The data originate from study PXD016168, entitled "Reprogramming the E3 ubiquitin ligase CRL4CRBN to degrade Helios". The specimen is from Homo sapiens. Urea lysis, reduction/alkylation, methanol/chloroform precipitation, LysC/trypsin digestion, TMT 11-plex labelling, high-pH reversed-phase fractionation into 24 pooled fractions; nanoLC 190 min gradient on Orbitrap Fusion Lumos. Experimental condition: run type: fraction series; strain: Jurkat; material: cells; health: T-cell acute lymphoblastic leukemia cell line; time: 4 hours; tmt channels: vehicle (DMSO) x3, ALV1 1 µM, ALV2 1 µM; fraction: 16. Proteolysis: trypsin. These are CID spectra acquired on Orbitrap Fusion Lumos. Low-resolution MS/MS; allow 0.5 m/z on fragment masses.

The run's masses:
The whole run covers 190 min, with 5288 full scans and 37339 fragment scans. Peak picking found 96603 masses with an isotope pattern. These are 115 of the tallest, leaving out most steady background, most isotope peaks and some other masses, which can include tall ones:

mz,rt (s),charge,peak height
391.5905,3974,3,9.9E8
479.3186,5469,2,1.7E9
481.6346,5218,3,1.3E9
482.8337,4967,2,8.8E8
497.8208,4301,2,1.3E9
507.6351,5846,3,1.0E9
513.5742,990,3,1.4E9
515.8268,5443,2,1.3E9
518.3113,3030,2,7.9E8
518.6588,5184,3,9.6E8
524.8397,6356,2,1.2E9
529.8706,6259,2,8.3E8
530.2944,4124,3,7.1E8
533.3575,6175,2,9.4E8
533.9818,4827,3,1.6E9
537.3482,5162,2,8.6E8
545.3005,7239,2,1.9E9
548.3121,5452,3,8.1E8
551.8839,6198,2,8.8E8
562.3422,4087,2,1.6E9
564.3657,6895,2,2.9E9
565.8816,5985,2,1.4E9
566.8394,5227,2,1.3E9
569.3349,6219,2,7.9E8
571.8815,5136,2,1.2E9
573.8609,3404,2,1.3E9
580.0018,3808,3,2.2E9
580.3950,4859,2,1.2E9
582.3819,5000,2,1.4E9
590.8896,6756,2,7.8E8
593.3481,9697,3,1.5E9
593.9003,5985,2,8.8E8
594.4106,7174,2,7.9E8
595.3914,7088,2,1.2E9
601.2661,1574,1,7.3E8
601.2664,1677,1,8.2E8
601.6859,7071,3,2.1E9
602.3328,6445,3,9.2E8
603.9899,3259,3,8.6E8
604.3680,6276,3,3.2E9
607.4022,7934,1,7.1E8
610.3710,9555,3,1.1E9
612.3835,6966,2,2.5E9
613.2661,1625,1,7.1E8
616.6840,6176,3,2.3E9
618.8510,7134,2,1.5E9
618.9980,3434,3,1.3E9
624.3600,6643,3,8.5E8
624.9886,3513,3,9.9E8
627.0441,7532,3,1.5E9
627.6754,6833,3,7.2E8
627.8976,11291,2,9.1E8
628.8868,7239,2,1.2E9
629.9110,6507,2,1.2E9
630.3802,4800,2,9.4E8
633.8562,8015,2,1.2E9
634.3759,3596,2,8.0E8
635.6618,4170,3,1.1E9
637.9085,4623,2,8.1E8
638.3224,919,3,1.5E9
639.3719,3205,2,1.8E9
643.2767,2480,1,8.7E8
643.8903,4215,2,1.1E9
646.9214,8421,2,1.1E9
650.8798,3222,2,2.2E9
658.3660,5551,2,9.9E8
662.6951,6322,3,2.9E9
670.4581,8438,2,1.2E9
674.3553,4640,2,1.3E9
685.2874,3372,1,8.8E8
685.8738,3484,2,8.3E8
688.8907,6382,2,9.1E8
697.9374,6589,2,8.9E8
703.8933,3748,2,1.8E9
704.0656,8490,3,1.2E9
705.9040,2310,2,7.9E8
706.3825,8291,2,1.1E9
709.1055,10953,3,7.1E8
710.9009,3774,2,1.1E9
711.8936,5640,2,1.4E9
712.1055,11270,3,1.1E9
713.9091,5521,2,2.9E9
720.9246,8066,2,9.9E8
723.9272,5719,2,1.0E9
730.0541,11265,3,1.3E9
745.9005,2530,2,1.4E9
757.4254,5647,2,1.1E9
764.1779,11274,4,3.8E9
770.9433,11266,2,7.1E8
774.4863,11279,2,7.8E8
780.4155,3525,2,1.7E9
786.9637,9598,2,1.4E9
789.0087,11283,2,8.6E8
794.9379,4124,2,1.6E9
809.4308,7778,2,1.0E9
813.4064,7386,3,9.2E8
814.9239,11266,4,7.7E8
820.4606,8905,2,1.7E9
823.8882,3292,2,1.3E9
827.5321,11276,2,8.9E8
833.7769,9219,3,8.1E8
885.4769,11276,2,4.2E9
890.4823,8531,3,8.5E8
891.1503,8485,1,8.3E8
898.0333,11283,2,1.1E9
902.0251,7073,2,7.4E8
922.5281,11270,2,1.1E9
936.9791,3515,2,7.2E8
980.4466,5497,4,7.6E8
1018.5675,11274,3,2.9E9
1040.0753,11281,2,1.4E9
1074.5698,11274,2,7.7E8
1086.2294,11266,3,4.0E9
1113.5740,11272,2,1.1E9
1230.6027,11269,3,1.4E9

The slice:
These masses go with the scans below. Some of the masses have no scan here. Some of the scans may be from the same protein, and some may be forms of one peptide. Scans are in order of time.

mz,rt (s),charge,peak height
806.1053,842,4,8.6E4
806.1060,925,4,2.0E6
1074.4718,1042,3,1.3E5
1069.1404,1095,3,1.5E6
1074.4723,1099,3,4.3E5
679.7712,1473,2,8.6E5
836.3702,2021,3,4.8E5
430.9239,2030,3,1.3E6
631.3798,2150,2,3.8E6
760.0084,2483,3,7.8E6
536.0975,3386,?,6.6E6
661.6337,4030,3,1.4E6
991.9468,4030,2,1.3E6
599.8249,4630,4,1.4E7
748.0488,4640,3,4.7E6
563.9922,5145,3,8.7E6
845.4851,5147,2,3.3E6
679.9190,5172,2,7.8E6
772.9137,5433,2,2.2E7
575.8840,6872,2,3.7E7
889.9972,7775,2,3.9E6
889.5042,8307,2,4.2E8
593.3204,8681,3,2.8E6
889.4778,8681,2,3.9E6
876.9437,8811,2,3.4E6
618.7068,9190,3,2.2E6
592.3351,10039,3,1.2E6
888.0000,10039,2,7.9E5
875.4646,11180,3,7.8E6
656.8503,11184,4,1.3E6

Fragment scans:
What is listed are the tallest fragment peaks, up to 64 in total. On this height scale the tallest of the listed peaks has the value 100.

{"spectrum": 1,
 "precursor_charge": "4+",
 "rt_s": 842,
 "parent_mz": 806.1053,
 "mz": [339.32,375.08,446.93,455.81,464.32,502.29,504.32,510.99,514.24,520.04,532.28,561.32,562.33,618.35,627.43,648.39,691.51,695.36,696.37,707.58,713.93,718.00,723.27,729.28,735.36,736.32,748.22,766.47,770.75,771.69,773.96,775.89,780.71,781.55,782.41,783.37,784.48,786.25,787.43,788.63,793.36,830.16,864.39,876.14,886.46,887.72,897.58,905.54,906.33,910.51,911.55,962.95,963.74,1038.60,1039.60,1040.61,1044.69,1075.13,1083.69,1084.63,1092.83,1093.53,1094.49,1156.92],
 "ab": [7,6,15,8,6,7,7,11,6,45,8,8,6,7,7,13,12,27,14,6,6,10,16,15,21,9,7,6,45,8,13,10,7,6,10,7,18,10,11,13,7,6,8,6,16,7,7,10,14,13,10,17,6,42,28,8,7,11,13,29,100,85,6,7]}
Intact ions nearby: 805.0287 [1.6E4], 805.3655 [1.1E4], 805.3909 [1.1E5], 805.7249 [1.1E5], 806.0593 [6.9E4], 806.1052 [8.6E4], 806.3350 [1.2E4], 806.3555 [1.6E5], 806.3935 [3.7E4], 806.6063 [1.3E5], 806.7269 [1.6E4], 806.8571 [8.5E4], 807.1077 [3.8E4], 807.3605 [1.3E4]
Top hit: (tmt)-QSSYSQQPYN(deam)NQGQQQNM(ox)ESSGSQGGR
Chance of being right: 0.20
Other contenders: (tmt)-QSSYSQQPYNN(deam)QGQQQNM(ox)ESSGSQGGR 0.15; (tmt)-QSSYSQQPYNNQGQQQN(deam)M(ox)ESSGSQGGR 0.15; (tmt)-QSSYSQQPYNNQGQ(deam)QQNM(ox)ESSGSQGGR 0.10
Source protein: TATA-binding protein-associated factor 2N (TAF15, Q92804), if the peptide is right
Labelled peaks (top candidate):
m/z 561.32: y6
m/z 648.39: y7
m/z 735.36: y8
m/z 864.39: y9
m/z 627.43: y12++
m/z 691.51: y13++
m/z 1092.83: y20++
m/z 532.28: b3
m/z 695.36: b4
m/z 782.41: b5
m/z 910.51: b6
m/z 1038.60: b7
m/z 520.04: b7++
m/z 1083.69: y20-H2O++
m/z 514.24: b3-H2O
m/z 696.37: b4 iso1
m/z 736.32: y8 iso1
m/z 1039.60: b7 iso1

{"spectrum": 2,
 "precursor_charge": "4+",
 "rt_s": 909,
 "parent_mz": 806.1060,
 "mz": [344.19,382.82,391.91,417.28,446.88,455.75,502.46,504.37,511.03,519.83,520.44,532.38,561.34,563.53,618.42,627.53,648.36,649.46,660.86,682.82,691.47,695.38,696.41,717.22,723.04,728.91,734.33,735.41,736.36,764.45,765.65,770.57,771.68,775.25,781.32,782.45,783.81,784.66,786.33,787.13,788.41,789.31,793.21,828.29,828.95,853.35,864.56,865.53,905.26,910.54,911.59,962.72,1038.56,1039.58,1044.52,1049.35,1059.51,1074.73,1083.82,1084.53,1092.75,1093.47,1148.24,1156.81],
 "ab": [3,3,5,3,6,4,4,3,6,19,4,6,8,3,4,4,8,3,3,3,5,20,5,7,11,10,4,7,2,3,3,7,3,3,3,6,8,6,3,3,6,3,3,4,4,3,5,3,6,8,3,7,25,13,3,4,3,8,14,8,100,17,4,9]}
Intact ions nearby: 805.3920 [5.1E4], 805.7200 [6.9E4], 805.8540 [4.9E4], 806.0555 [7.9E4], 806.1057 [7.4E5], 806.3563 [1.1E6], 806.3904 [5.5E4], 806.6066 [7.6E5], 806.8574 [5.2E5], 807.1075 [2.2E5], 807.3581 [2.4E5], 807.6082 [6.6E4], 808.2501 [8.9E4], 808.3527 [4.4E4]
Top hit: (tmt)-QSSYSQQPYNN(deam)QGQQQNM(ox)ESSGSQGGR
Chance of being right: 0.40
Other contenders: (tmt)-QSSYSQQPYN(deam)NQGQQQNM(ox)ESSGSQGGR 0.25; (tmt)-QSSYSQQPYNNQ(deam)GQQQNM(ox)ESSGSQGGR 0.15; (tmt)-QSSYSQQPYNNQGQQQN(deam)M(ox)ESSGSQGGR 0.05
Source protein: TATA-binding protein-associated factor 2N (TAF15, Q92804)
Labelled peaks (top candidate):
m/z 561.34: y6
m/z 648.36: y7
m/z 735.41: y8
m/z 864.56: y9
m/z 691.47: y13++
m/z 1092.75: y20++
m/z 1156.81: y21++
m/z 532.38: b3
m/z 695.38: b4
m/z 782.45: b5
m/z 910.54: b6
m/z 1038.56: b7
m/z 519.83: b7++
m/z 1083.82: y20-H2O++ or y20-NH3++
m/z 649.46: y7 iso1
m/z 696.41: b4 iso1
m/z 736.36: y8 iso1
m/z 865.53: y9 iso1
m/z 911.59: b6 iso1
m/z 1039.58: b7 iso1

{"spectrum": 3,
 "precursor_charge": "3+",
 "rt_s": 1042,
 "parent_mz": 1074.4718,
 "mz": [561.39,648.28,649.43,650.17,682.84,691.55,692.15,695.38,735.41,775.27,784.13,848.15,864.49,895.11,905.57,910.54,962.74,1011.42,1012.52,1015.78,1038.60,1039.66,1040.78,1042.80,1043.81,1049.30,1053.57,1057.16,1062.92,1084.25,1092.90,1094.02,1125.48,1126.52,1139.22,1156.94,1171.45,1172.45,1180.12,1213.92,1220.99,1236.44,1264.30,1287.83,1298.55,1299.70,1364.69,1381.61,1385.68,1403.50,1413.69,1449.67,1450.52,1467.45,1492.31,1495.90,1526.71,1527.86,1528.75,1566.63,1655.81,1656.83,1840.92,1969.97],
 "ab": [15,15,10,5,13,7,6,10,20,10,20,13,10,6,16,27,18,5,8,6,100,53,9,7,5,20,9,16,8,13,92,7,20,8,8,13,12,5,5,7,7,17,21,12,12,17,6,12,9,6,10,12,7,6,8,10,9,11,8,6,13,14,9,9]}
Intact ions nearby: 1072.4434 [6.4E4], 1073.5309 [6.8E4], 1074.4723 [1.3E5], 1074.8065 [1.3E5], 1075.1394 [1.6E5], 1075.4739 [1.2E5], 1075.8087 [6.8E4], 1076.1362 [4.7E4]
Top hit: (tmt)-QSSYSQQPYN(deam)NQGQQQNM(ox)ESSGSQGGR
Chance of being right: 0.60
Other contenders: (tmt)-QSSYSQQPYNN(deam)QGQQQNM(ox)ESSGSQGGR 0.15; (tmt)-QSSYSQQPYNNQ(deam)GQQQNM(ox)ESSGSQGGR 0.10; (tmt)-QSSYSQQ(deam)PYNNQGQQQNM(ox)ESSGSQGGR 0.05
Source protein: TATA-binding protein-associated factor 2N (TAF15, Q92804)
Labelled peaks (top candidate):
m/z 561.39: y6
m/z 648.28: y7
m/z 735.41: y8
m/z 864.49: y9
m/z 1011.42: y10
m/z 1125.48: y11
m/z 1381.61: y13
m/z 691.55: y13++
m/z 1566.63: y15
m/z 784.13: y15++
m/z 962.74: y18++
m/z 1092.90: y20++
m/z 1156.94: y21++
m/z 1220.99: y22++
m/z 1264.30: y23++
m/z 695.38: b4
m/z 910.54: b6
m/z 1038.60: b7
m/z 1298.55: b9
m/z 1413.69: b10
m/z 1527.86: b11
m/z 1655.81: b12
m/z 1840.92: b14
m/z 1049.30: b16++
m/z 1287.83: b20++
m/z 1403.50: b23++
m/z 1467.45: b24++
m/z 1495.90: b25++
m/z 1364.69: y13-NH3
m/z 1385.68: a10
m/z 848.15: y16++ or b13-H2O++
m/z 1039.66: b7 iso1
m/z 1126.52: y11 iso1
m/z 1528.75: b11 iso1
m/z 1656.83: b12 iso1

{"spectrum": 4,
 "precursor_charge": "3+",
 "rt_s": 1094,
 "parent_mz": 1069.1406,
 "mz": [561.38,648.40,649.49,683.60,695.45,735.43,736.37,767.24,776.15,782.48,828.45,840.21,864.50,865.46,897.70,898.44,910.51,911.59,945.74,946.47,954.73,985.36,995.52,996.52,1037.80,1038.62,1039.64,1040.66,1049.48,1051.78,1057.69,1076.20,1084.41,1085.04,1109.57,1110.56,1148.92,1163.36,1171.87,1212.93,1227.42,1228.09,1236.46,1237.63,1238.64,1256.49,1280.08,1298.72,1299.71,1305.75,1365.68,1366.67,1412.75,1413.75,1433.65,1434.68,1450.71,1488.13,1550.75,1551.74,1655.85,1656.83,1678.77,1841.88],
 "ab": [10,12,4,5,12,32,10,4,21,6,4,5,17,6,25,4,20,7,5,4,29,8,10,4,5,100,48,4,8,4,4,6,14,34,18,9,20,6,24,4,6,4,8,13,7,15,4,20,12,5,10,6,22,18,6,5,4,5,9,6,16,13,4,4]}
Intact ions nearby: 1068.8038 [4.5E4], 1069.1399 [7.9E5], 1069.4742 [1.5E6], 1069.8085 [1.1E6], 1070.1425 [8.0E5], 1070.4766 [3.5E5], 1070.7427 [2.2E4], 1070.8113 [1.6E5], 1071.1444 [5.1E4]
Top hit: (tmt)-QSSYSQQPYN(deam)NQGQQQNMESSGSQGGR
Chance of being right: 0.40
Other contenders: (tmt)-QSSYSQQPYNN(deam)QGQQQNMESSGSQGGR 0.35; (tmt)-QSSYSQQPYNNQ(deam)GQQQNMESSGSQGGR 0.10
Source protein: TATA-binding protein-associated factor 2N (TAF15, Q92804)
Labelled peaks (top candidate):
m/z 561.38: y6
m/z 648.40: y7
m/z 735.43: y8
m/z 864.50: y9
m/z 995.52: y10
m/z 1109.57: y11
m/z 1237.63: y12
m/z 1365.68: y13
m/z 683.60: y13++
m/z 1550.75: y15
m/z 776.15: y15++
m/z 1678.77: y16
m/z 840.21: y16++
m/z 954.73: y18++
m/z 1084.41: y20++
m/z 1148.92: y21++
m/z 1256.49: y23++
m/z 695.45: b4
m/z 782.48: b5
m/z 910.51: b6
m/z 1038.62: b7
m/z 1298.72: b9
m/z 1655.85: b12
m/z 1171.87: b18++
m/z 1236.46: b19++
m/z 649.49: y7 iso1
m/z 736.37: y8 iso1
m/z 865.46: y9 iso1
m/z 911.59: b6 iso1
m/z 996.52: y10 iso1
m/z 1039.64: b7 iso1
m/z 1110.56: y11 iso1
m/z 1238.64: y12 iso1
m/z 1299.71: b9 iso1
m/z 1366.67: y13 iso1
m/z 1551.74: y15 iso1
m/z 1656.83: b12 iso1

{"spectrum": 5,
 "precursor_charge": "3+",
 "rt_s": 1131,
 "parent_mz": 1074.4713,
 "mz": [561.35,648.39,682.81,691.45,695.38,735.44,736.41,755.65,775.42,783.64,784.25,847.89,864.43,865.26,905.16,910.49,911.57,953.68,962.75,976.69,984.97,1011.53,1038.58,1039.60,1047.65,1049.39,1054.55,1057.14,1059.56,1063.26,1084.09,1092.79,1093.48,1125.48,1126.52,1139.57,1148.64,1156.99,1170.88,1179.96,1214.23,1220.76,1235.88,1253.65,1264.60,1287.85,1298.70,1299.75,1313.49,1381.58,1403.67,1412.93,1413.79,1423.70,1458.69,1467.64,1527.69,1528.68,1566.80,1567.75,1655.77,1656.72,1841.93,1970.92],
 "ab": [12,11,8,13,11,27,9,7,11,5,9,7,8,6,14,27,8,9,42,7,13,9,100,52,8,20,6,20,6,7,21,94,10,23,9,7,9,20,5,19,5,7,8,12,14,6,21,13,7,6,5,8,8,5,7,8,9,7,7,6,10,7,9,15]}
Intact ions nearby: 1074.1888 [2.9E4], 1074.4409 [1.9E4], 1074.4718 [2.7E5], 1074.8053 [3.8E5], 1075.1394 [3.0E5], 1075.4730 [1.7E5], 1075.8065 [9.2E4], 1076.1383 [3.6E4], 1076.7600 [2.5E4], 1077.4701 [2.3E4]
Top hit: (tmt)-QSSYSQQPYN(deam)NQGQQQNM(ox)ESSGSQGGR
Chance of being right: 0.55
Other contenders: (tmt)-QSSYSQQPYNN(deam)QGQQQNM(ox)ESSGSQGGR 0.35
Source protein: TATA-binding protein-associated factor 2N (TAF15, Q92804)
Labelled peaks (top candidate):
m/z 561.35: y6
m/z 648.39: y7
m/z 735.44: y8
m/z 864.43: y9
m/z 1011.53: y10
m/z 1125.48: y11
m/z 1253.65: y12
m/z 1381.58: y13
m/z 691.45: y13++
m/z 755.65: y14++
m/z 1566.80: y15
m/z 784.25: y15++
m/z 905.16: y17++
m/z 962.75: y18++
m/z 1092.79: y20++
m/z 1220.76: y22++
m/z 695.38: b4
m/z 910.49: b6
m/z 1038.58: b7
m/z 1298.70: b9
m/z 1413.79: b10
m/z 1527.69: b11
m/z 1655.77: b12
m/z 984.97: b15++
m/z 1049.39: b16++
m/z 1179.96: b18++
m/z 1287.85: b20++
m/z 953.68: y18-H2O++
m/z 1423.70: y26-H2O++
m/z 736.41: y8 iso1
m/z 911.57: b6 iso1
m/z 1039.60: b7 iso1
m/z 1126.52: y11 iso1
m/z 1299.75: b9 iso1
m/z 1528.68: b11 iso1
m/z 1567.75: y15 iso1
m/z 1656.72: b12 iso1

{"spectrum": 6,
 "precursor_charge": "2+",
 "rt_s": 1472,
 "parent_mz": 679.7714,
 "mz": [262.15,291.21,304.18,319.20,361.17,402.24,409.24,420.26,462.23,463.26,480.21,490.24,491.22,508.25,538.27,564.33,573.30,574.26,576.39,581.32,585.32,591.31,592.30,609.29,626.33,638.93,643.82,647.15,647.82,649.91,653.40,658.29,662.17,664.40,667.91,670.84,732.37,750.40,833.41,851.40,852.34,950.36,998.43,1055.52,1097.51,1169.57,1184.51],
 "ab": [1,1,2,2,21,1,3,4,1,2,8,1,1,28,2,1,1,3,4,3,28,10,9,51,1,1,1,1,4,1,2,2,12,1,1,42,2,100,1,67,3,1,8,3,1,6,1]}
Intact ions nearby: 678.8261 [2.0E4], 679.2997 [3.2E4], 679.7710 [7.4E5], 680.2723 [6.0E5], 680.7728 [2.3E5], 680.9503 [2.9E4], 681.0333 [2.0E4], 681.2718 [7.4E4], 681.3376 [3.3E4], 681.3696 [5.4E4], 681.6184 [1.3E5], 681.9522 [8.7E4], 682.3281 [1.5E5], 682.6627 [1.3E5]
Top hit: (ac)-M(ox)NGFTPDEM(ox)SR
Chance of being right: 0.99
Source protein: Histone deacetylase complex subunit SAP30 (SAP30, O75446)
Labelled peaks:
m/z 409.24: y3
m/z 538.27: y4
m/z 750.40: y6
m/z 851.40: y7
m/z 998.43: y8
m/z 1055.52: y9
m/z 1169.57: y10
m/z 585.32: y10++
m/z 361.17: b3
m/z 508.25: b4
m/z 609.29: b5
m/z 1184.51: b10
m/z 732.37: y6-H2O
m/z 576.39: y10-H2O++
m/z 591.31: b5-H2O
m/z 480.21: a4
m/z 581.32: a5
m/z 670.84: p-H2O++
m/z 852.34: y7 iso1

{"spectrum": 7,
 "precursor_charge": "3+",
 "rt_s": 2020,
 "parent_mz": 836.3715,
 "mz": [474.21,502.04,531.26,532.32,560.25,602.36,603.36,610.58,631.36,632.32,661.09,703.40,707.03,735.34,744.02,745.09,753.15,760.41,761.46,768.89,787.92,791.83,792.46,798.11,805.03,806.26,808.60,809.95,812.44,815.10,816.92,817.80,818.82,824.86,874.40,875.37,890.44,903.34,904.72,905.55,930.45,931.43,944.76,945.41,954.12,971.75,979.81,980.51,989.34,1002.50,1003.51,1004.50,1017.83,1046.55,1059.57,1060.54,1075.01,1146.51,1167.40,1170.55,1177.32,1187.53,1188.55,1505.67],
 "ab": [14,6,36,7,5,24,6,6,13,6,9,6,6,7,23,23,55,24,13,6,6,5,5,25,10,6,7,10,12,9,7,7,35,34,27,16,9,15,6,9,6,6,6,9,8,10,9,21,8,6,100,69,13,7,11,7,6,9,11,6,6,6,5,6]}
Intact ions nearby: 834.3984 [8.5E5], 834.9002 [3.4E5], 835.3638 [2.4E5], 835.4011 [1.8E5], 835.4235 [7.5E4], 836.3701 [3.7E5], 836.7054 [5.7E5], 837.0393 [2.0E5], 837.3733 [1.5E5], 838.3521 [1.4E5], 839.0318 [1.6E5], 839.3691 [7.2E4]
Top hit: (tmt)-AYS(ph)GSDLPSSSSGGANGTAGGGGGAR
Chance of being right: 0.60
Other contenders: (tmt)-AYSGS(ph)DLPSSSSGGANGTAGGGGGAR 0.35
Source protein: E3 ubiquitin-protein ligase ZNRF2 (ZNRF2, Q8NHG8)
Labelled peaks (top candidate):
m/z 474.21: y6
m/z 531.26: y7
m/z 602.36: y8
m/z 703.40: y9
m/z 760.41: y10
m/z 874.40: y11
m/z 945.41: y12
m/z 1059.57: y14
m/z 1146.51: y15
m/z 661.09: y17++
m/z 753.15: y19++
m/z 631.36: b3
m/z 890.44: b6
m/z 1003.51: b7
m/z 1187.53: b9
m/z 1505.67: b13
m/z 903.34: b17++
m/z 989.34: b19++
m/z 1017.83: b20++
m/z 1167.40: b25++
m/z 744.02: y19-H2O++
m/z 792.46: b6-H3PO4
m/z 905.55: b7-H3PO4
m/z 904.72: b18-H3PO4++
m/z 532.32: y7 iso1
m/z 632.32: b3 iso1
m/z 761.46: y10 iso1
m/z 875.37: y11 iso1
m/z 1004.50: b7 iso1
m/z 1060.54: y14 iso1

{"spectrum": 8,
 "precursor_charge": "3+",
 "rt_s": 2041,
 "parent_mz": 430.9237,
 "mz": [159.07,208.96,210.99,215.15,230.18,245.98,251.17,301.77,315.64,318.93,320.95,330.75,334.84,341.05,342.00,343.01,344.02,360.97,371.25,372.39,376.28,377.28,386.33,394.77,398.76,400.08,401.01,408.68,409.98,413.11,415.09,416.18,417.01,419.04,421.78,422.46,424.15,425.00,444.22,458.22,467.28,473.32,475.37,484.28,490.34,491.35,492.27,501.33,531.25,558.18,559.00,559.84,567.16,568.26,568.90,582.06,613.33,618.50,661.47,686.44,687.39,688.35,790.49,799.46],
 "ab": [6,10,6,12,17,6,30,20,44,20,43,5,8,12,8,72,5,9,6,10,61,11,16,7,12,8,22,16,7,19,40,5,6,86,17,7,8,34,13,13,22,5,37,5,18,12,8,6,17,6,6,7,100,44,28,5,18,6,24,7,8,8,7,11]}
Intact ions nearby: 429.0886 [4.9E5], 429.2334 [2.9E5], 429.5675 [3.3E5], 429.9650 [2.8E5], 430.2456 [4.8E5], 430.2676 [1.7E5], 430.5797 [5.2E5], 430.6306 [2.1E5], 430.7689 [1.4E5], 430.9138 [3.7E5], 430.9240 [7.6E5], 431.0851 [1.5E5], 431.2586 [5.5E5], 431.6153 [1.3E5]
Top hit: (tmt)-RDSVNNK(tmt)
Chance of being right: 0.90
Source protein: Titin (TTN, Q8WZ42)
Labelled peaks:
m/z 376.28: y1
m/z 490.34: y2
m/z 790.49: y5
m/z 386.33: b1
m/z 501.33: b2
m/z 251.17: b2++
m/z 687.39: b4
m/z 458.22: b6++
m/z 484.28: b2-NH3
m/z 425.00: p-H2O+++
m/z 377.28: y1 iso1

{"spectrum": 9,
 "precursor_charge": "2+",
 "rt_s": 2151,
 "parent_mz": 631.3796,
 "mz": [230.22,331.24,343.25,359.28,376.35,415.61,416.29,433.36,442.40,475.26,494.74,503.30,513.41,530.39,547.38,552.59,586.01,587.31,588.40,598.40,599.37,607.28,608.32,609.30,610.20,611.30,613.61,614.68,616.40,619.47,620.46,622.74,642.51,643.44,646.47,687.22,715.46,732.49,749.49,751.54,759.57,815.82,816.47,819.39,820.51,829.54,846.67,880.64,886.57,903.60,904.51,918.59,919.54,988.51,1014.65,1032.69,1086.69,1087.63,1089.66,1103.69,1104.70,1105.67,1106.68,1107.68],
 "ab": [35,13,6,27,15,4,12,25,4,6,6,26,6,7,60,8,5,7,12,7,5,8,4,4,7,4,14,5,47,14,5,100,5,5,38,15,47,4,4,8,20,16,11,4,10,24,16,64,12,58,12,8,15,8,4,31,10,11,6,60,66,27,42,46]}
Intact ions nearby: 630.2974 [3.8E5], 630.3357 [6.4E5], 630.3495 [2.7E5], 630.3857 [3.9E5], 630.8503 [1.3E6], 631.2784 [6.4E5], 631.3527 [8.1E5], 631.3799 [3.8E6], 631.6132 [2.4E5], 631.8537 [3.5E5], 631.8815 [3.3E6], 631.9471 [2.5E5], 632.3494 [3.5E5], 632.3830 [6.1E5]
Top hit: (tmt)-EGSLVNGK(tmt)
Chance of being right: 0.99
Source protein: Fanconi anemia group I protein (FANCI, Q9NVI1)
Labelled peaks:
m/z 376.35: y1
m/z 433.36: y2
m/z 547.38: y3
m/z 646.47: y4
m/z 759.57: y5
m/z 846.67: y6
m/z 903.60: y7
m/z 359.28: b1
m/z 416.29: b2
m/z 503.30: b3
m/z 616.40: b4
m/z 715.46: b5
m/z 829.54: b6
m/z 886.57: b7
m/z 530.39: y3-NH3
m/z 598.40: b4-H2O
m/z 331.24: a1
m/z 475.26: a3
m/z 588.40: a4
m/z 622.74: p-H2O++
m/z 904.51: y7 iso1

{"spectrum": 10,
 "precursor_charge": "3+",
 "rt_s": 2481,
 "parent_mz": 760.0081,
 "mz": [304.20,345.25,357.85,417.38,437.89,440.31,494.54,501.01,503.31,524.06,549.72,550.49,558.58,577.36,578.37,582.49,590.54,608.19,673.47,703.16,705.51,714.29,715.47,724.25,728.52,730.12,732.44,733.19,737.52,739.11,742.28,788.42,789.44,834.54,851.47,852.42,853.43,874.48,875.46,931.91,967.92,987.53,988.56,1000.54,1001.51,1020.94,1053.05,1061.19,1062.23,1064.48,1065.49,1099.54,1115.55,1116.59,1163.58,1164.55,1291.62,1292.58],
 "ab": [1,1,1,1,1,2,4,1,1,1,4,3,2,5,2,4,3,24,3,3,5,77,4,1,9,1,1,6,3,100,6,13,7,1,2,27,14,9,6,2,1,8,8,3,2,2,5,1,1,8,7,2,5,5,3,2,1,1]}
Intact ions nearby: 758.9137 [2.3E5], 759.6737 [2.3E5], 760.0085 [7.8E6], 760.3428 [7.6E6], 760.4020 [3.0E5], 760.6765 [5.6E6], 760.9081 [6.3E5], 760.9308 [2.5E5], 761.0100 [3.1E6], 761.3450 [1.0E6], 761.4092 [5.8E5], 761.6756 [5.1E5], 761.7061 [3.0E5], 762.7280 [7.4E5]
Top hit: (tmt)-DTGSM(ox)DPDVQLC(cam)HC(cam)IER
Chance of being right: 0.99
Source protein: Integrator complex subunit 2 (INTS2, Q9H0H0)
Labelled peaks:
m/z 577.36: y4
m/z 714.29: y5
m/z 874.48: y6
m/z 987.53: y7
m/z 1115.55: y8
m/z 558.58: y8++
m/z 608.19: y9++
m/z 345.25: b1
m/z 737.52: b5
m/z 852.42: b6
m/z 1064.48: b8
m/z 1163.58: b9
m/z 582.49: b9++
m/z 1291.62: b10
m/z 578.37: y4 iso1
m/z 715.47: y5 iso1
m/z 853.43: b6 iso1
m/z 875.46: y6 iso1
m/z 1164.55: b9 iso1
m/z 1292.58: b10 iso1

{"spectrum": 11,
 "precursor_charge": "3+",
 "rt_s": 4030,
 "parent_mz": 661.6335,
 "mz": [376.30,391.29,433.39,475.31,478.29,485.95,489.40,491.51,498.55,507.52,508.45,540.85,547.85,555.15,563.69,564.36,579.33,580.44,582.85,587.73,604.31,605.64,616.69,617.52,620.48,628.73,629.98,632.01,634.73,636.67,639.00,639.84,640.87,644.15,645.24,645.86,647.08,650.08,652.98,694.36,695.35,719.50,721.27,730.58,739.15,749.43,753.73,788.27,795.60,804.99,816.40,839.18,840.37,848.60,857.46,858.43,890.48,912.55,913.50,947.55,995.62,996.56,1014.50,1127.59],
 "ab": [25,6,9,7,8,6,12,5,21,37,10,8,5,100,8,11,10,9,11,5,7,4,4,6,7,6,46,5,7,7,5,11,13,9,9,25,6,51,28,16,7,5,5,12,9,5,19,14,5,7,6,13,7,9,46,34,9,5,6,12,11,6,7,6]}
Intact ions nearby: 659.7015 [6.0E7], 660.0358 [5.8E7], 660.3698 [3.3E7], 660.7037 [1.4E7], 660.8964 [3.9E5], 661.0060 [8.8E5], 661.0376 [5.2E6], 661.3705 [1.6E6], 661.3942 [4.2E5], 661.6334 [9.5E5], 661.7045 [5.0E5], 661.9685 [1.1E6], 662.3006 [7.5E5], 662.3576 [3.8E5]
Top hit: (tmt)-EDMSGYTIYDTSTDR
Chance of being right: 0.99
Source protein: Interferon-stimulated gene 20 kDa protein (ISG20, Q96AZ6)
Labelled peaks:
m/z 391.29: y3
m/z 478.29: y4
m/z 579.33: y5
m/z 694.36: y6
m/z 857.46: y7
m/z 485.95: y8++
m/z 749.43: b5
m/z 912.55: b6
m/z 507.52: b7++
m/z 563.69: b8++
m/z 753.73: b11++
m/z 498.55: b7-H2O++
m/z 555.15: b8-H2O++
m/z 695.35: y6 iso1

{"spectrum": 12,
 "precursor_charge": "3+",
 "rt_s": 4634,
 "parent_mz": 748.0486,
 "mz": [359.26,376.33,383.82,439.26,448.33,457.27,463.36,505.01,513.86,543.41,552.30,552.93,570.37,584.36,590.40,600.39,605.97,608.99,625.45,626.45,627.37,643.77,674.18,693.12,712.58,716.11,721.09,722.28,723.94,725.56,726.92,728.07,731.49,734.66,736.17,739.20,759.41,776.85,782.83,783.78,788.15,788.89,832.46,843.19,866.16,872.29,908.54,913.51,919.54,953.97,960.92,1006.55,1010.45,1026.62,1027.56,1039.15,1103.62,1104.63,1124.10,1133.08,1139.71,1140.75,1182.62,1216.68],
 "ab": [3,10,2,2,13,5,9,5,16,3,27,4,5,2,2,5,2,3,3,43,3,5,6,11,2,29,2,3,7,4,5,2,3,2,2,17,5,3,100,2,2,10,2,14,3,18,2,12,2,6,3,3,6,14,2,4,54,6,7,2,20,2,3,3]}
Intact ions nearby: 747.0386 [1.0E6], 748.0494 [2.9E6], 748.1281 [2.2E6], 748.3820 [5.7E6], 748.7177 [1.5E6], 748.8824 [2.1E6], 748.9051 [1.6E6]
Top hit: (tmt)-EPSGPSELIPSSTFSAHNR
Chance of being right: 0.99
Source protein: Protein LTV1 homolog (LTV1, Q96GA3)
Labelled peaks:
m/z 584.36: y5
m/z 731.49: y6
m/z 832.46: y7
m/z 919.54: y8
m/z 1006.55: y9
m/z 1103.62: y10
m/z 552.30: y10++
m/z 1216.68: y11
m/z 608.99: y11++
m/z 359.26: b1
m/z 543.41: b3
m/z 600.39: b4
m/z 913.51: b7
m/z 1026.62: b8
m/z 513.86: b8++
m/z 1139.71: b9
m/z 570.37: b9++
m/z 1027.56: b8 iso1
m/z 1104.63: y10 iso1
m/z 1140.75: b9 iso1

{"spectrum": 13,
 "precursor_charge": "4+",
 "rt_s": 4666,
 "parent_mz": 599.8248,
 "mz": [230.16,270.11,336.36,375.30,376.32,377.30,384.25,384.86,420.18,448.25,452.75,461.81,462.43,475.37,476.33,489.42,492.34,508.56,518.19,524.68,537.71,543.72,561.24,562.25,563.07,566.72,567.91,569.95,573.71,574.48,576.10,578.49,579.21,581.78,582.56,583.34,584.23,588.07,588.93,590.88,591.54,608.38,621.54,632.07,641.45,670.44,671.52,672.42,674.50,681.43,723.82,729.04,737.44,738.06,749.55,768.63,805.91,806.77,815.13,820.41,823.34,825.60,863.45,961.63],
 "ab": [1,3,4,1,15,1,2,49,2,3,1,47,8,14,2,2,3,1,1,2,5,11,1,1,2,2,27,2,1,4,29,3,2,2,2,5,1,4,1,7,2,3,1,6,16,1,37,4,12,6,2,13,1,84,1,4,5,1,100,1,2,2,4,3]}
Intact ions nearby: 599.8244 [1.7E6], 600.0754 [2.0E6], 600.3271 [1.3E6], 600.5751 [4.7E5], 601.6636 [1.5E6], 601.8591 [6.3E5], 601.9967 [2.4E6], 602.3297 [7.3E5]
Top hit: (tmt)-HWNHPDSEELPGPPVVK(tmt)
Chance of being right: 0.99
Source protein: Wings apart-like protein homolog (WAPL, Q7Z5K2)
Labelled peaks:
m/z 376.32: y1
m/z 475.37: y2
m/z 574.48: y3
m/z 671.52: y4
m/z 336.36: y4++
m/z 768.63: y5
m/z 384.86: y5++
m/z 825.60: y6
m/z 461.81: y7++
m/z 681.43: b9++
m/z 738.06: b10++
m/z 815.13: b12++
m/z 543.72: b12+++
m/z 863.45: b13++
m/z 576.10: b13+++
m/z 961.63: b15++
m/z 641.45: b15+++
m/z 674.50: b16+++
m/z 729.04: b10-H2O++
m/z 805.91: b12-H2O++
m/z 377.30: y1 iso1
m/z 476.33: y2 iso1

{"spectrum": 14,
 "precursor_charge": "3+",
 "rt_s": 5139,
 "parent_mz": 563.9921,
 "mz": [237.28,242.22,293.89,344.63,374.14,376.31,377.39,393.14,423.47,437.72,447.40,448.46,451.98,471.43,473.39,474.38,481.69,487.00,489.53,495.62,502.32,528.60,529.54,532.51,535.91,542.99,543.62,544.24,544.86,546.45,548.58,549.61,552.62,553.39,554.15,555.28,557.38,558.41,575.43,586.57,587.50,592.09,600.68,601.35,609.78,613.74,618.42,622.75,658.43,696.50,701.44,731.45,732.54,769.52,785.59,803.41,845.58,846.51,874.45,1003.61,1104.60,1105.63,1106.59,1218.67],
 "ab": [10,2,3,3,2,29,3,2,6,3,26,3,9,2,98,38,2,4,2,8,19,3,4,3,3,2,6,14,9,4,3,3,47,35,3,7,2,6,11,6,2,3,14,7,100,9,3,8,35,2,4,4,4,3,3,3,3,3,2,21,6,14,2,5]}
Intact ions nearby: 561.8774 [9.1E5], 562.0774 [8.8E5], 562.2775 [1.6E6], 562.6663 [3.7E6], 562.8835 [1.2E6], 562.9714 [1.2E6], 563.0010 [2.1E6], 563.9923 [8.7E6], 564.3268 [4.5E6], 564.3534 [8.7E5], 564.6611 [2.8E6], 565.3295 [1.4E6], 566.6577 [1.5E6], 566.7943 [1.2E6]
Top hit: (tmt)-IQM(ox)INGSDLPK(tmt)
Chance of being right: 0.99
Source protein: Protein LTV1 homolog (LTV1, Q96GA3)
Labelled peaks:
m/z 376.31: y1
m/z 473.39: y2
m/z 237.28: y2++
m/z 586.57: y3
m/z 701.44: y4
m/z 618.42: b3
m/z 731.45: b4
m/z 451.98: b6++
m/z 495.62: b7++
m/z 1104.60: b8
m/z 552.62: b8++
m/z 609.78: b9++
m/z 544.24: b8-H2O++ or b8-NH3++
m/z 377.39: y1 iso1
m/z 474.38: y2 iso1
m/z 587.50: y3 iso1

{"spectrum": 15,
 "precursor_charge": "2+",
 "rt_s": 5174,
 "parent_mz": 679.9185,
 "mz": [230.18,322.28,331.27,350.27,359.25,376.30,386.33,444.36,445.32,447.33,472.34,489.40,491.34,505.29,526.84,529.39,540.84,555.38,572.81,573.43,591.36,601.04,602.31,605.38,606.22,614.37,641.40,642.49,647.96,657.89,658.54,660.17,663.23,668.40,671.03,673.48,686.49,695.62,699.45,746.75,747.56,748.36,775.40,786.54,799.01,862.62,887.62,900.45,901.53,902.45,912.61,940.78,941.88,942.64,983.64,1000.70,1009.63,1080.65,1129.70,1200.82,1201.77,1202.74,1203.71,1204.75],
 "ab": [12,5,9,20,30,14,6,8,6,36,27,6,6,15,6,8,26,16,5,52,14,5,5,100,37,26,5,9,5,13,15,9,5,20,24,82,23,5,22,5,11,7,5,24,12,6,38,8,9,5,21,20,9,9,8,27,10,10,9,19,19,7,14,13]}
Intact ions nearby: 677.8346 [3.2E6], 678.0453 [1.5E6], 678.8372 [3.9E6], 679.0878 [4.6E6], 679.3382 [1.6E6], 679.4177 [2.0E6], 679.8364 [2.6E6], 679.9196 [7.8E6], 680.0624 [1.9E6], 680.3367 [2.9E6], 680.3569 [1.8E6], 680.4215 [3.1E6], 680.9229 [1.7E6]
Top hit: (tmt)-EITLPEAK(tmt)
Chance of being right: 0.99
Source protein: Poly(A) RNA polymerase GLD2 (TENT2, Q6PIY7)
Labelled peaks:
m/z 376.30: y1
m/z 447.33: y2
m/z 673.48: y4
m/z 786.54: y5
m/z 887.62: y6
m/z 1000.70: y7
m/z 359.25: b1
m/z 472.34: b2
m/z 573.43: b3
m/z 686.49: b4
m/z 912.61: b6
m/z 555.38: b3-H2O
m/z 668.40: b4-H2O
m/z 331.27: a1
m/z 444.36: a2
m/z 658.54: a4
m/z 671.03: p-H2O++

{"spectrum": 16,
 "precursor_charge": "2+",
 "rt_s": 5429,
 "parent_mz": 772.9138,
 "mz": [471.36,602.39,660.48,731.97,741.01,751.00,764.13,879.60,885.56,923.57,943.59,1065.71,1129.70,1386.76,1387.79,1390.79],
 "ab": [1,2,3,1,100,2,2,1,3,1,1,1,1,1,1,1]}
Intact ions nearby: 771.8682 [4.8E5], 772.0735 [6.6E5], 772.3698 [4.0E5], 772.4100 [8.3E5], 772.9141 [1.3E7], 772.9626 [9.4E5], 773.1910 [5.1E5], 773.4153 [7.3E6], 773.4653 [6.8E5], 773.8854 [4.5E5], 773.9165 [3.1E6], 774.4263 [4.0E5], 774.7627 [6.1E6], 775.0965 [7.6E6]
Top hit: (tmt)-WGETTFM(ox)AK(tmt)
Chance of being right: 0.90
Source protein: Wings apart-like protein homolog (WAPL, Q7Z5K2)
Labelled peaks:
m/z 741.01: y4
m/z 602.39: b3

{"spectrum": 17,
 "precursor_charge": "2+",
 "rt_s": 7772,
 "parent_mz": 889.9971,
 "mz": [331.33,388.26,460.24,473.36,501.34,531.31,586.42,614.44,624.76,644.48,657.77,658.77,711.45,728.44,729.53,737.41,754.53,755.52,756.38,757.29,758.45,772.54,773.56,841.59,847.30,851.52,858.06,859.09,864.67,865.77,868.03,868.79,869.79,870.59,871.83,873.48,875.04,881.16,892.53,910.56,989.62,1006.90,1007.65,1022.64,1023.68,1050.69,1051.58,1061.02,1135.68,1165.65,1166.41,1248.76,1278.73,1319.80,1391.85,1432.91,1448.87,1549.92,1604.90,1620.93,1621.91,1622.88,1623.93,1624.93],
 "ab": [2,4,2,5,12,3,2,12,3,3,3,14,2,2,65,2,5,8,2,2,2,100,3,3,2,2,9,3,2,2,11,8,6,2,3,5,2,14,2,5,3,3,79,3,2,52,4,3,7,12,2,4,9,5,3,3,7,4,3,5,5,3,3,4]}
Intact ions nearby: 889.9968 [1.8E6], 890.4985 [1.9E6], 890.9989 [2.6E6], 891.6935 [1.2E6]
Top hit: (tmt)-TGLIDYN(deam)QLALTAR
Chance of being right: 0.98
Source protein: Serine hydroxymethyltransferase, mitochondrial (SHMT2, P34897)
Labelled peaks:
m/z 531.31: y5
m/z 644.48: y6
m/z 772.54: y7
m/z 1050.69: y9
m/z 1165.65: y10
m/z 1278.73: y11
m/z 1391.85: y12
m/z 1448.87: y13
m/z 331.33: b1
m/z 388.26: b2
m/z 501.34: b3
m/z 614.44: b4
m/z 729.53: b5
m/z 892.53: b6
m/z 1007.65: b7
m/z 1135.68: b8
m/z 1248.76: b9
m/z 1319.80: b10
m/z 1432.91: b11
m/z 1604.90: b13
m/z 754.53: y7-H2O
m/z 755.52: y7-NH3
m/z 711.45: b5-H2O
m/z 989.62: b7-H2O
m/z 473.36: a3
m/z 864.67: a6
m/z 881.16: p-H2O++
m/z 756.38: y7-NH3 iso1
m/z 773.56: y7 iso1
m/z 1051.58: y9 iso1

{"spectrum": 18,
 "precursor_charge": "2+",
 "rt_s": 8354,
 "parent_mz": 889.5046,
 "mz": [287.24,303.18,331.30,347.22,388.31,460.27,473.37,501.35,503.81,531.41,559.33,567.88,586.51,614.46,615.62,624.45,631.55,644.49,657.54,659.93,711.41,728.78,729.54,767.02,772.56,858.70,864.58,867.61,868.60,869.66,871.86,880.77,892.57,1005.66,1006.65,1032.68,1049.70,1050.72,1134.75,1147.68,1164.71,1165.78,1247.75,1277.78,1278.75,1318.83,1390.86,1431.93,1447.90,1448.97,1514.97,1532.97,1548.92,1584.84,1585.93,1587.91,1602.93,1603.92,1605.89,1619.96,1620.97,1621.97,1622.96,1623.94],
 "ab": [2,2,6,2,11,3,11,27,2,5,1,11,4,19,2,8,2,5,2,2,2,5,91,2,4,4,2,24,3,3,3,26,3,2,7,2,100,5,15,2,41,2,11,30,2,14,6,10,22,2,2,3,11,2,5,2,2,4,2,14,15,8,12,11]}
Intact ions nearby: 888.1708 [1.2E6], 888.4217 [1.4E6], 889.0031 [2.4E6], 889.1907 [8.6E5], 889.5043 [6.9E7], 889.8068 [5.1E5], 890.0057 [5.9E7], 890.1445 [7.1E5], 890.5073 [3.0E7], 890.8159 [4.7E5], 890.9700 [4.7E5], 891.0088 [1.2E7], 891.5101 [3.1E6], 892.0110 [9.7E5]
Relative to scan 17, this peptide measures about 0.99 Da lighter. Shared peaks include that scan's b2, b3, b4, b5, b6, y5, y6 and y7.
Top hit: (tmt)-TGLIDYNQLALTAR
Chance of being right: 0.99
Source protein: Serine hydroxymethyltransferase, mitochondrial (SHMT2, P34897)
Labelled peaks:
m/z 347.22: y3
m/z 460.27: y4
m/z 531.41: y5
m/z 644.49: y6
m/z 772.56: y7
m/z 1049.70: y9
m/z 1164.71: y10
m/z 1277.78: y11
m/z 1390.86: y12
m/z 1447.90: y13
m/z 331.30: b1
m/z 388.31: b2
m/z 501.35: b3
m/z 614.46: b4
m/z 729.54: b5
m/z 892.57: b6
m/z 1006.65: b7
m/z 1134.75: b8
m/z 1247.75: b9
m/z 1318.83: b10
m/z 1431.93: b11
m/z 1532.97: b12
m/z 1603.92: b13
m/z 869.66: y8-NH3
m/z 1032.68: y9-NH3
m/z 1147.68: y10-NH3
m/z 711.41: b5-H2O
m/z 1514.97: b12-H2O
m/z 1585.93: b13-H2O
m/z 303.18: a1
m/z 473.37: a3
m/z 586.51: a4
m/z 864.58: a6
m/z 880.77: p-H2O++
m/z 615.62: b4 iso1
m/z 1050.72: y9 iso1
m/z 1165.78: y10 iso1
m/z 1278.75: y11 iso1
m/z 1448.97: y13 iso1

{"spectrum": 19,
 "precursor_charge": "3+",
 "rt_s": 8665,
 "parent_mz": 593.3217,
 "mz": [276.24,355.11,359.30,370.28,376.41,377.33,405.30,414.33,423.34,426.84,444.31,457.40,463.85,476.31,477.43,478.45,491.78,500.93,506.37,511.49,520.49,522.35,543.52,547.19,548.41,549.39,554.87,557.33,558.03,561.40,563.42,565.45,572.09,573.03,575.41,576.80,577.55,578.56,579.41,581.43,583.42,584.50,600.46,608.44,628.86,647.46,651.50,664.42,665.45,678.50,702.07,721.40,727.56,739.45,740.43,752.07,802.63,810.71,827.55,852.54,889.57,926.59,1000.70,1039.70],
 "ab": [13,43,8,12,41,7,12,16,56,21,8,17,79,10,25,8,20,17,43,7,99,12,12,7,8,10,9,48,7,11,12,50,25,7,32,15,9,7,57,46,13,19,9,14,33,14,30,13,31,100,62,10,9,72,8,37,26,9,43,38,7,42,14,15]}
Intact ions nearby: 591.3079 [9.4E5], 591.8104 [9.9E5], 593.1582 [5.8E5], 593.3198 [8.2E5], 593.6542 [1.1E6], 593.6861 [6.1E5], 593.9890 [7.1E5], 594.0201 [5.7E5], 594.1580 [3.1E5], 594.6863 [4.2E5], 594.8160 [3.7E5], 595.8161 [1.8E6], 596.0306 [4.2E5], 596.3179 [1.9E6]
Top hit: (tmt)-NLPSGEVLC(cam)GVFTR
Chance of being right: 0.99
Source protein: Probable ATP-dependent RNA helicase DDX60 (DDX60, Q8IY21)
Labelled peaks:
m/z 276.24: y2
m/z 423.34: y3
m/z 522.35: y4
m/z 579.41: y5
m/z 739.45: y6
m/z 370.28: y6++
m/z 852.54: y7
m/z 426.84: y7++
m/z 476.31: y8++
m/z 457.40: b2
m/z 827.55: b6
m/z 926.59: b7
m/z 463.85: b7++
m/z 1039.70: b8
m/z 520.49: b8++
m/z 600.46: b9++
m/z 628.86: b10++
m/z 678.50: b11++
m/z 752.07: b12++
m/z 802.63: b13++
m/z 405.30: y3-H2O
m/z 561.40: y5-H2O
m/z 721.40: y6-H2O
m/z 511.49: b8-H2O++
m/z 740.43: y6 iso1

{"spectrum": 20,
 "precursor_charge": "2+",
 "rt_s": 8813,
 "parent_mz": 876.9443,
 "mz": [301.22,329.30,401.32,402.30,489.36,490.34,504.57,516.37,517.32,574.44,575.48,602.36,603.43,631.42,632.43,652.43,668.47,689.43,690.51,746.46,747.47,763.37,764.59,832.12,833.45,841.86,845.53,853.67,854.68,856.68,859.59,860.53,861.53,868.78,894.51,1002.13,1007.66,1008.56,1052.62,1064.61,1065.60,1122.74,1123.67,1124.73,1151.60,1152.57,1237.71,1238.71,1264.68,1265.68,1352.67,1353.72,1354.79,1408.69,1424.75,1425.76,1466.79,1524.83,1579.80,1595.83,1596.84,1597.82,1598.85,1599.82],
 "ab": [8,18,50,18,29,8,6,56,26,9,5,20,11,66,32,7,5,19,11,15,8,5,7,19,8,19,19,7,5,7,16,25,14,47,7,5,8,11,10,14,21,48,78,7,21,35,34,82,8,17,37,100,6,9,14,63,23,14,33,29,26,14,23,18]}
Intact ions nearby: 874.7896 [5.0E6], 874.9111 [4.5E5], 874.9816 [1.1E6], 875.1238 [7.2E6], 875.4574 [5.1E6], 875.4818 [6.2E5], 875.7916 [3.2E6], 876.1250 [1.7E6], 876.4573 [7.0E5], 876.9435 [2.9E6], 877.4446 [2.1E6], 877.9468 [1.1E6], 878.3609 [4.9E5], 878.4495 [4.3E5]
Top hit: (tmt)-VC(cam)LSGNFDDDLLR
Chance of being right: 0.99
Source protein: Probable ATP-dependent RNA helicase DDX60 (DDX60, Q8IY21)
Labelled peaks:
m/z 401.32: y3
m/z 516.37: y4
m/z 631.42: y5
m/z 1064.61: y9
m/z 1151.60: y10
m/z 1264.68: y11
m/z 1424.75: y12
m/z 329.30: b1
m/z 489.36: b2
m/z 602.36: b3
m/z 689.43: b4
m/z 860.53: b6
m/z 1122.74: b8
m/z 1237.71: b9
m/z 1352.67: b10
m/z 301.22: a1
m/z 574.44: a3
m/z 746.46: y6 or b5
m/z 1007.66: b7 or y8
m/z 402.30: y3 iso1
m/z 490.34: b2 iso1
m/z 517.32: y4 iso1
m/z 632.43: y5 iso1
m/z 690.51: b4 iso1
m/z 861.53: b6 iso1

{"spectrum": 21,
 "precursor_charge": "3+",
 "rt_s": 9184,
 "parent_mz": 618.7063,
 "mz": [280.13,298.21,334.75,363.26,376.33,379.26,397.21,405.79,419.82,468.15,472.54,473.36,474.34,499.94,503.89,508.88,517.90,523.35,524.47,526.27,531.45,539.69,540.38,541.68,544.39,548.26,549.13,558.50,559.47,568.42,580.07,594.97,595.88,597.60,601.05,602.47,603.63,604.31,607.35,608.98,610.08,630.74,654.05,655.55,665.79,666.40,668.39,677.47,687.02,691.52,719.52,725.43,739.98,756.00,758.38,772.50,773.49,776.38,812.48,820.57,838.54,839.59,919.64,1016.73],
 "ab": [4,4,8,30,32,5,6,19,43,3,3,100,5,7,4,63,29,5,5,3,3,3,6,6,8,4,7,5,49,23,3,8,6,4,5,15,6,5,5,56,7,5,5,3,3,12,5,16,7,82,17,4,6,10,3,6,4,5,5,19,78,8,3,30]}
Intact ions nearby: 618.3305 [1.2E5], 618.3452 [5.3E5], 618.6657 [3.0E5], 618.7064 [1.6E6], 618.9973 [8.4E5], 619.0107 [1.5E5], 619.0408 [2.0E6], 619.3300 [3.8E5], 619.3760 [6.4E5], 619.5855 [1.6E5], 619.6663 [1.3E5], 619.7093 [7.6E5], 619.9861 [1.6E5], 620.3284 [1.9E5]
Top hit: (tmt)-FGPHGIPVTVFPK(tmt)
Chance of being right: 0.99
Source protein: PWWP domain-containing protein 2A (PWWP2A, Q96N64)
Labelled peaks:
m/z 376.33: y1
m/z 473.36: y2
m/z 719.52: y4
m/z 820.57: y5
m/z 919.64: y6
m/z 1016.73: y7
m/z 508.88: y7++
m/z 531.45: b3
m/z 668.39: b4
m/z 334.75: b4++
m/z 725.43: b5
m/z 363.26: b5++
m/z 838.54: b6
m/z 419.82: b6++
m/z 517.90: b8++
m/z 568.42: b9++
m/z 691.52: b11++
m/z 602.47: y3-H2O
m/z 559.47: b9-H2O++
m/z 608.98: b10-H2O++
m/z 474.34: y2 iso1
m/z 603.63: y3-H2O iso1
m/z 839.59: b6 iso1

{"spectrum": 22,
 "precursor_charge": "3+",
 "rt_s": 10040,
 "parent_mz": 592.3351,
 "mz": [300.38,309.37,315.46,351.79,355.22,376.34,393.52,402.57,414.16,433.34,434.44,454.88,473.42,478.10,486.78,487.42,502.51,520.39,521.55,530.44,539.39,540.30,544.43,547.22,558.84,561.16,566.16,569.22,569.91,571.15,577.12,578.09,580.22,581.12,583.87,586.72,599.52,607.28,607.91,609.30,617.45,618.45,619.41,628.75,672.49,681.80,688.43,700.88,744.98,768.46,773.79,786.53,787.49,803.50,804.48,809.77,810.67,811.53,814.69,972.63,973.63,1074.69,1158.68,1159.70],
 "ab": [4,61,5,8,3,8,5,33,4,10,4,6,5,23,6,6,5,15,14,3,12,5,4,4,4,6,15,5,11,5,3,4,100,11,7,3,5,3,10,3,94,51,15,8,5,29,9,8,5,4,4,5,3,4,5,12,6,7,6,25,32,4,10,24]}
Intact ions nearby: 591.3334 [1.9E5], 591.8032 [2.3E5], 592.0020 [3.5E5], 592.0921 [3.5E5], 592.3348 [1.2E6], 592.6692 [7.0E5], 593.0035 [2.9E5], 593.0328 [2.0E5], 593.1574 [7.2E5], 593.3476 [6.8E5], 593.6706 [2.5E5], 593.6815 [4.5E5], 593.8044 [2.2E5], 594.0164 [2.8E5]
Top hit: (tmt)-LPTSASWWPSGK(tmt)
Chance of being right: 0.99
Source protein: GRIP and coiled-coil domain-containing protein 1 (GCC1, Q96CN9)
Labelled peaks:
m/z 376.34: y1
m/z 433.34: y2
m/z 520.39: y3
m/z 617.45: y4
m/z 309.37: y4++
m/z 803.50: y5
m/z 402.57: y5++
m/z 972.63: b7
m/z 1158.68: b8
m/z 580.22: b8++
m/z 628.75: b9++
m/z 599.52: y4-H2O
m/z 768.46: b6-H2O
m/z 478.10: b7-H2O++
m/z 434.44: y2 iso1

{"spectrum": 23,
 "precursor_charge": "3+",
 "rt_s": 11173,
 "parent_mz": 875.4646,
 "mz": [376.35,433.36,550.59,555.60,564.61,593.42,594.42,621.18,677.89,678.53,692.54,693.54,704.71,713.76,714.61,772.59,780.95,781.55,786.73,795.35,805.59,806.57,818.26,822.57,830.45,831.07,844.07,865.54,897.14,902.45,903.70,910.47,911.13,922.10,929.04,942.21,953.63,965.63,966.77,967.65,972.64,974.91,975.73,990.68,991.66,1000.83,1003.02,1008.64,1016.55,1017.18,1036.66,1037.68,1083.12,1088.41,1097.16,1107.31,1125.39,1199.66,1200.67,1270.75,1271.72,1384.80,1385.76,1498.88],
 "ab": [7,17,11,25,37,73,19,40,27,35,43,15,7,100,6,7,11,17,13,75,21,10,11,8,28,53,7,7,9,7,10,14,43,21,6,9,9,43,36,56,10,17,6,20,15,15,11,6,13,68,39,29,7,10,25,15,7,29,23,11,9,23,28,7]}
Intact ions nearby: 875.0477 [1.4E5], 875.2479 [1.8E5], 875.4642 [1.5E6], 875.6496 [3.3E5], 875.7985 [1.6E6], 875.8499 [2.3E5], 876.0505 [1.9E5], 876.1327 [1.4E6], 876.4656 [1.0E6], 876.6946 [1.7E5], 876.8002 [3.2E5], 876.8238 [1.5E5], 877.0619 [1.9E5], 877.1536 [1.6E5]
Top hit: (tmt)-LC(cam)SISLSHINAYAC(cam)LVC(cam)GK(tmt)
Chance of being right: 0.99
Source protein: Ubiquitin carboxyl-terminal hydrolase 39 (USP39, Q53GS9)
Labelled peaks:
m/z 376.35: y1
m/z 433.36: y2
m/z 593.42: y3
m/z 692.54: y4
m/z 805.59: y5
m/z 965.63: y6
m/z 1036.66: y7
m/z 1199.66: y8
m/z 1270.75: y9
m/z 1384.80: y10
m/z 818.26: y12++
m/z 903.70: b6
m/z 990.68: b7
m/z 564.61: b8++
m/z 621.18: b9++
m/z 677.89: b10++
m/z 713.76: b11++
m/z 795.35: b12++
m/z 830.45: b13++
m/z 910.47: b14++
m/z 1016.55: b16++
m/z 1125.39: b18++
m/z 772.59: b5-H2O
m/z 972.64: b7-H2O
m/z 704.71: b11-H2O++
m/z 594.42: y3 iso1
m/z 693.54: y4 iso1
m/z 806.57: y5 iso1
m/z 991.66: b7 iso1
m/z 1037.68: y7 iso1
m/z 1200.67: y8 iso1
m/z 1271.72: y9 iso1

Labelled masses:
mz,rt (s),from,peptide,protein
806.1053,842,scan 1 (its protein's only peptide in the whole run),(tmt)-QSSYSQQPYN(deam)NQGQQQNM(ox)ESSGSQGGR (only a guess),"TAF15, if the peptide is right (rests on one peptide)"
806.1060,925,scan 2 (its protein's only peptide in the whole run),(tmt)-QSSYSQQPYNN(deam)QGQQQNM(ox)ESSGSQGGR (site uncertain),TAF15 (rests on one peptide)
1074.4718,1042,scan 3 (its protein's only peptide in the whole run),(tmt)-QSSYSQQPYN(deam)NQGQQQNM(ox)ESSGSQGGR (site uncertain),TAF15 (rests on one peptide)
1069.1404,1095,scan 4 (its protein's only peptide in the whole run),(tmt)-QSSYSQQPYN(deam)NQGQQQNMESSGSQGGR (site uncertain),TAF15 (rests on one peptide)
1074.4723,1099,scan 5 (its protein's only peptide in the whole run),(tmt)-QSSYSQQPYN(deam)NQGQQQNM(ox)ESSGSQGGR (site uncertain),TAF15 (rests on one peptide)
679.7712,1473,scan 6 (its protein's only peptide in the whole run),(ac)-M(ox)NGFTPDEM(ox)SR,SAP30 (rests on one peptide)
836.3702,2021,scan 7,(tmt)-AYS(ph)GSDLPSSSSGGANGTAGGGGGAR (site uncertain),ZNRF2
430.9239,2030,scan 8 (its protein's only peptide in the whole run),(tmt)-RDSVNNK(tmt),TTN (rests on one peptide)
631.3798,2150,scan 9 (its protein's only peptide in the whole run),(tmt)-EGSLVNGK(tmt),FANCI (rests on one peptide)
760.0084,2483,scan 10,(tmt)-DTGSM(ox)DPDVQLC(cam)HC(cam)IER,INTS2
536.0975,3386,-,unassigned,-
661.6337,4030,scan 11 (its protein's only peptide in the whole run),(tmt)-EDMSGYTIYDTSTDR,ISG20 (rests on one peptide)
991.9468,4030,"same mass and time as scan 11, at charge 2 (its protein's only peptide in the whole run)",(tmt)-EDMSGYTIYDTSTDR,ISG20 (rests on one peptide)
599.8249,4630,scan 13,(tmt)-HWNHPDSEELPGPPVVK(tmt),WAPL
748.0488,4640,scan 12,(tmt)-EPSGPSELIPSSTFSAHNR,LTV1
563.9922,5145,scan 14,(tmt)-IQM(ox)INGSDLPK(tmt),LTV1
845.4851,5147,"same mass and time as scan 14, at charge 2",(tmt)-IQM(ox)INGSDLPK(tmt),LTV1
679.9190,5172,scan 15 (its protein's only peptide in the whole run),(tmt)-EITLPEAK(tmt),TENT2 (rests on one peptide)
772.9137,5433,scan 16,(tmt)-WGETTFM(ox)AK(tmt),WAPL
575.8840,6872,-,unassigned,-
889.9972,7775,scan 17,(tmt)-TGLIDYN(deam)QLALTAR,SHMT2
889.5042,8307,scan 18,(tmt)-TGLIDYNQLALTAR,SHMT2
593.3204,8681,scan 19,(tmt)-NLPSGEVLC(cam)GVFTR,DDX60
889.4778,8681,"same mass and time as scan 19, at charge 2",(tmt)-NLPSGEVLC(cam)GVFTR,DDX60
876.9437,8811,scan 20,(tmt)-VC(cam)LSGNFDDDLLR,DDX60
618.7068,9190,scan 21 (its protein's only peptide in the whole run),(tmt)-FGPHGIPVTVFPK(tmt),PWWP2A (rests on one peptide)
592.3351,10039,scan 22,(tmt)-LPTSASWWPSGK(tmt),GCC1
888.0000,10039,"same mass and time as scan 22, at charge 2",(tmt)-LPTSASWWPSGK(tmt),GCC1
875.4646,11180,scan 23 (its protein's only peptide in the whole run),(tmt)-LC(cam)SISLSHINAYAC(cam)LVC(cam)GK(tmt),USP39 (rests on one peptide)
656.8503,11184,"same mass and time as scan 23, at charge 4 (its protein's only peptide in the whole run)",(tmt)-LC(cam)SISLSHINAYAC(cam)LVC(cam)GK(tmt),USP39 (rests on one peptide)

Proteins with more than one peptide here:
- Scans 12 and 14: 2 peptides of Protein LTV1 homolog (LTV1, Q96GA3). These scans cover residues 74-92 and 402-412 of its 475 residues.
- Scans 13 and 16: 2 peptides of Wings apart-like protein homolog (WAPL, Q7Z5K2). These scans cover residues 35-43 and 559-575 of its 1190 residues.
- Scans 19 and 20: 2 peptides of Probable ATP-dependent RNA helicase DDX60 (DDX60, Q8IY21). These scans cover residues 835-848 and 1590-1602 of its 1712 residues.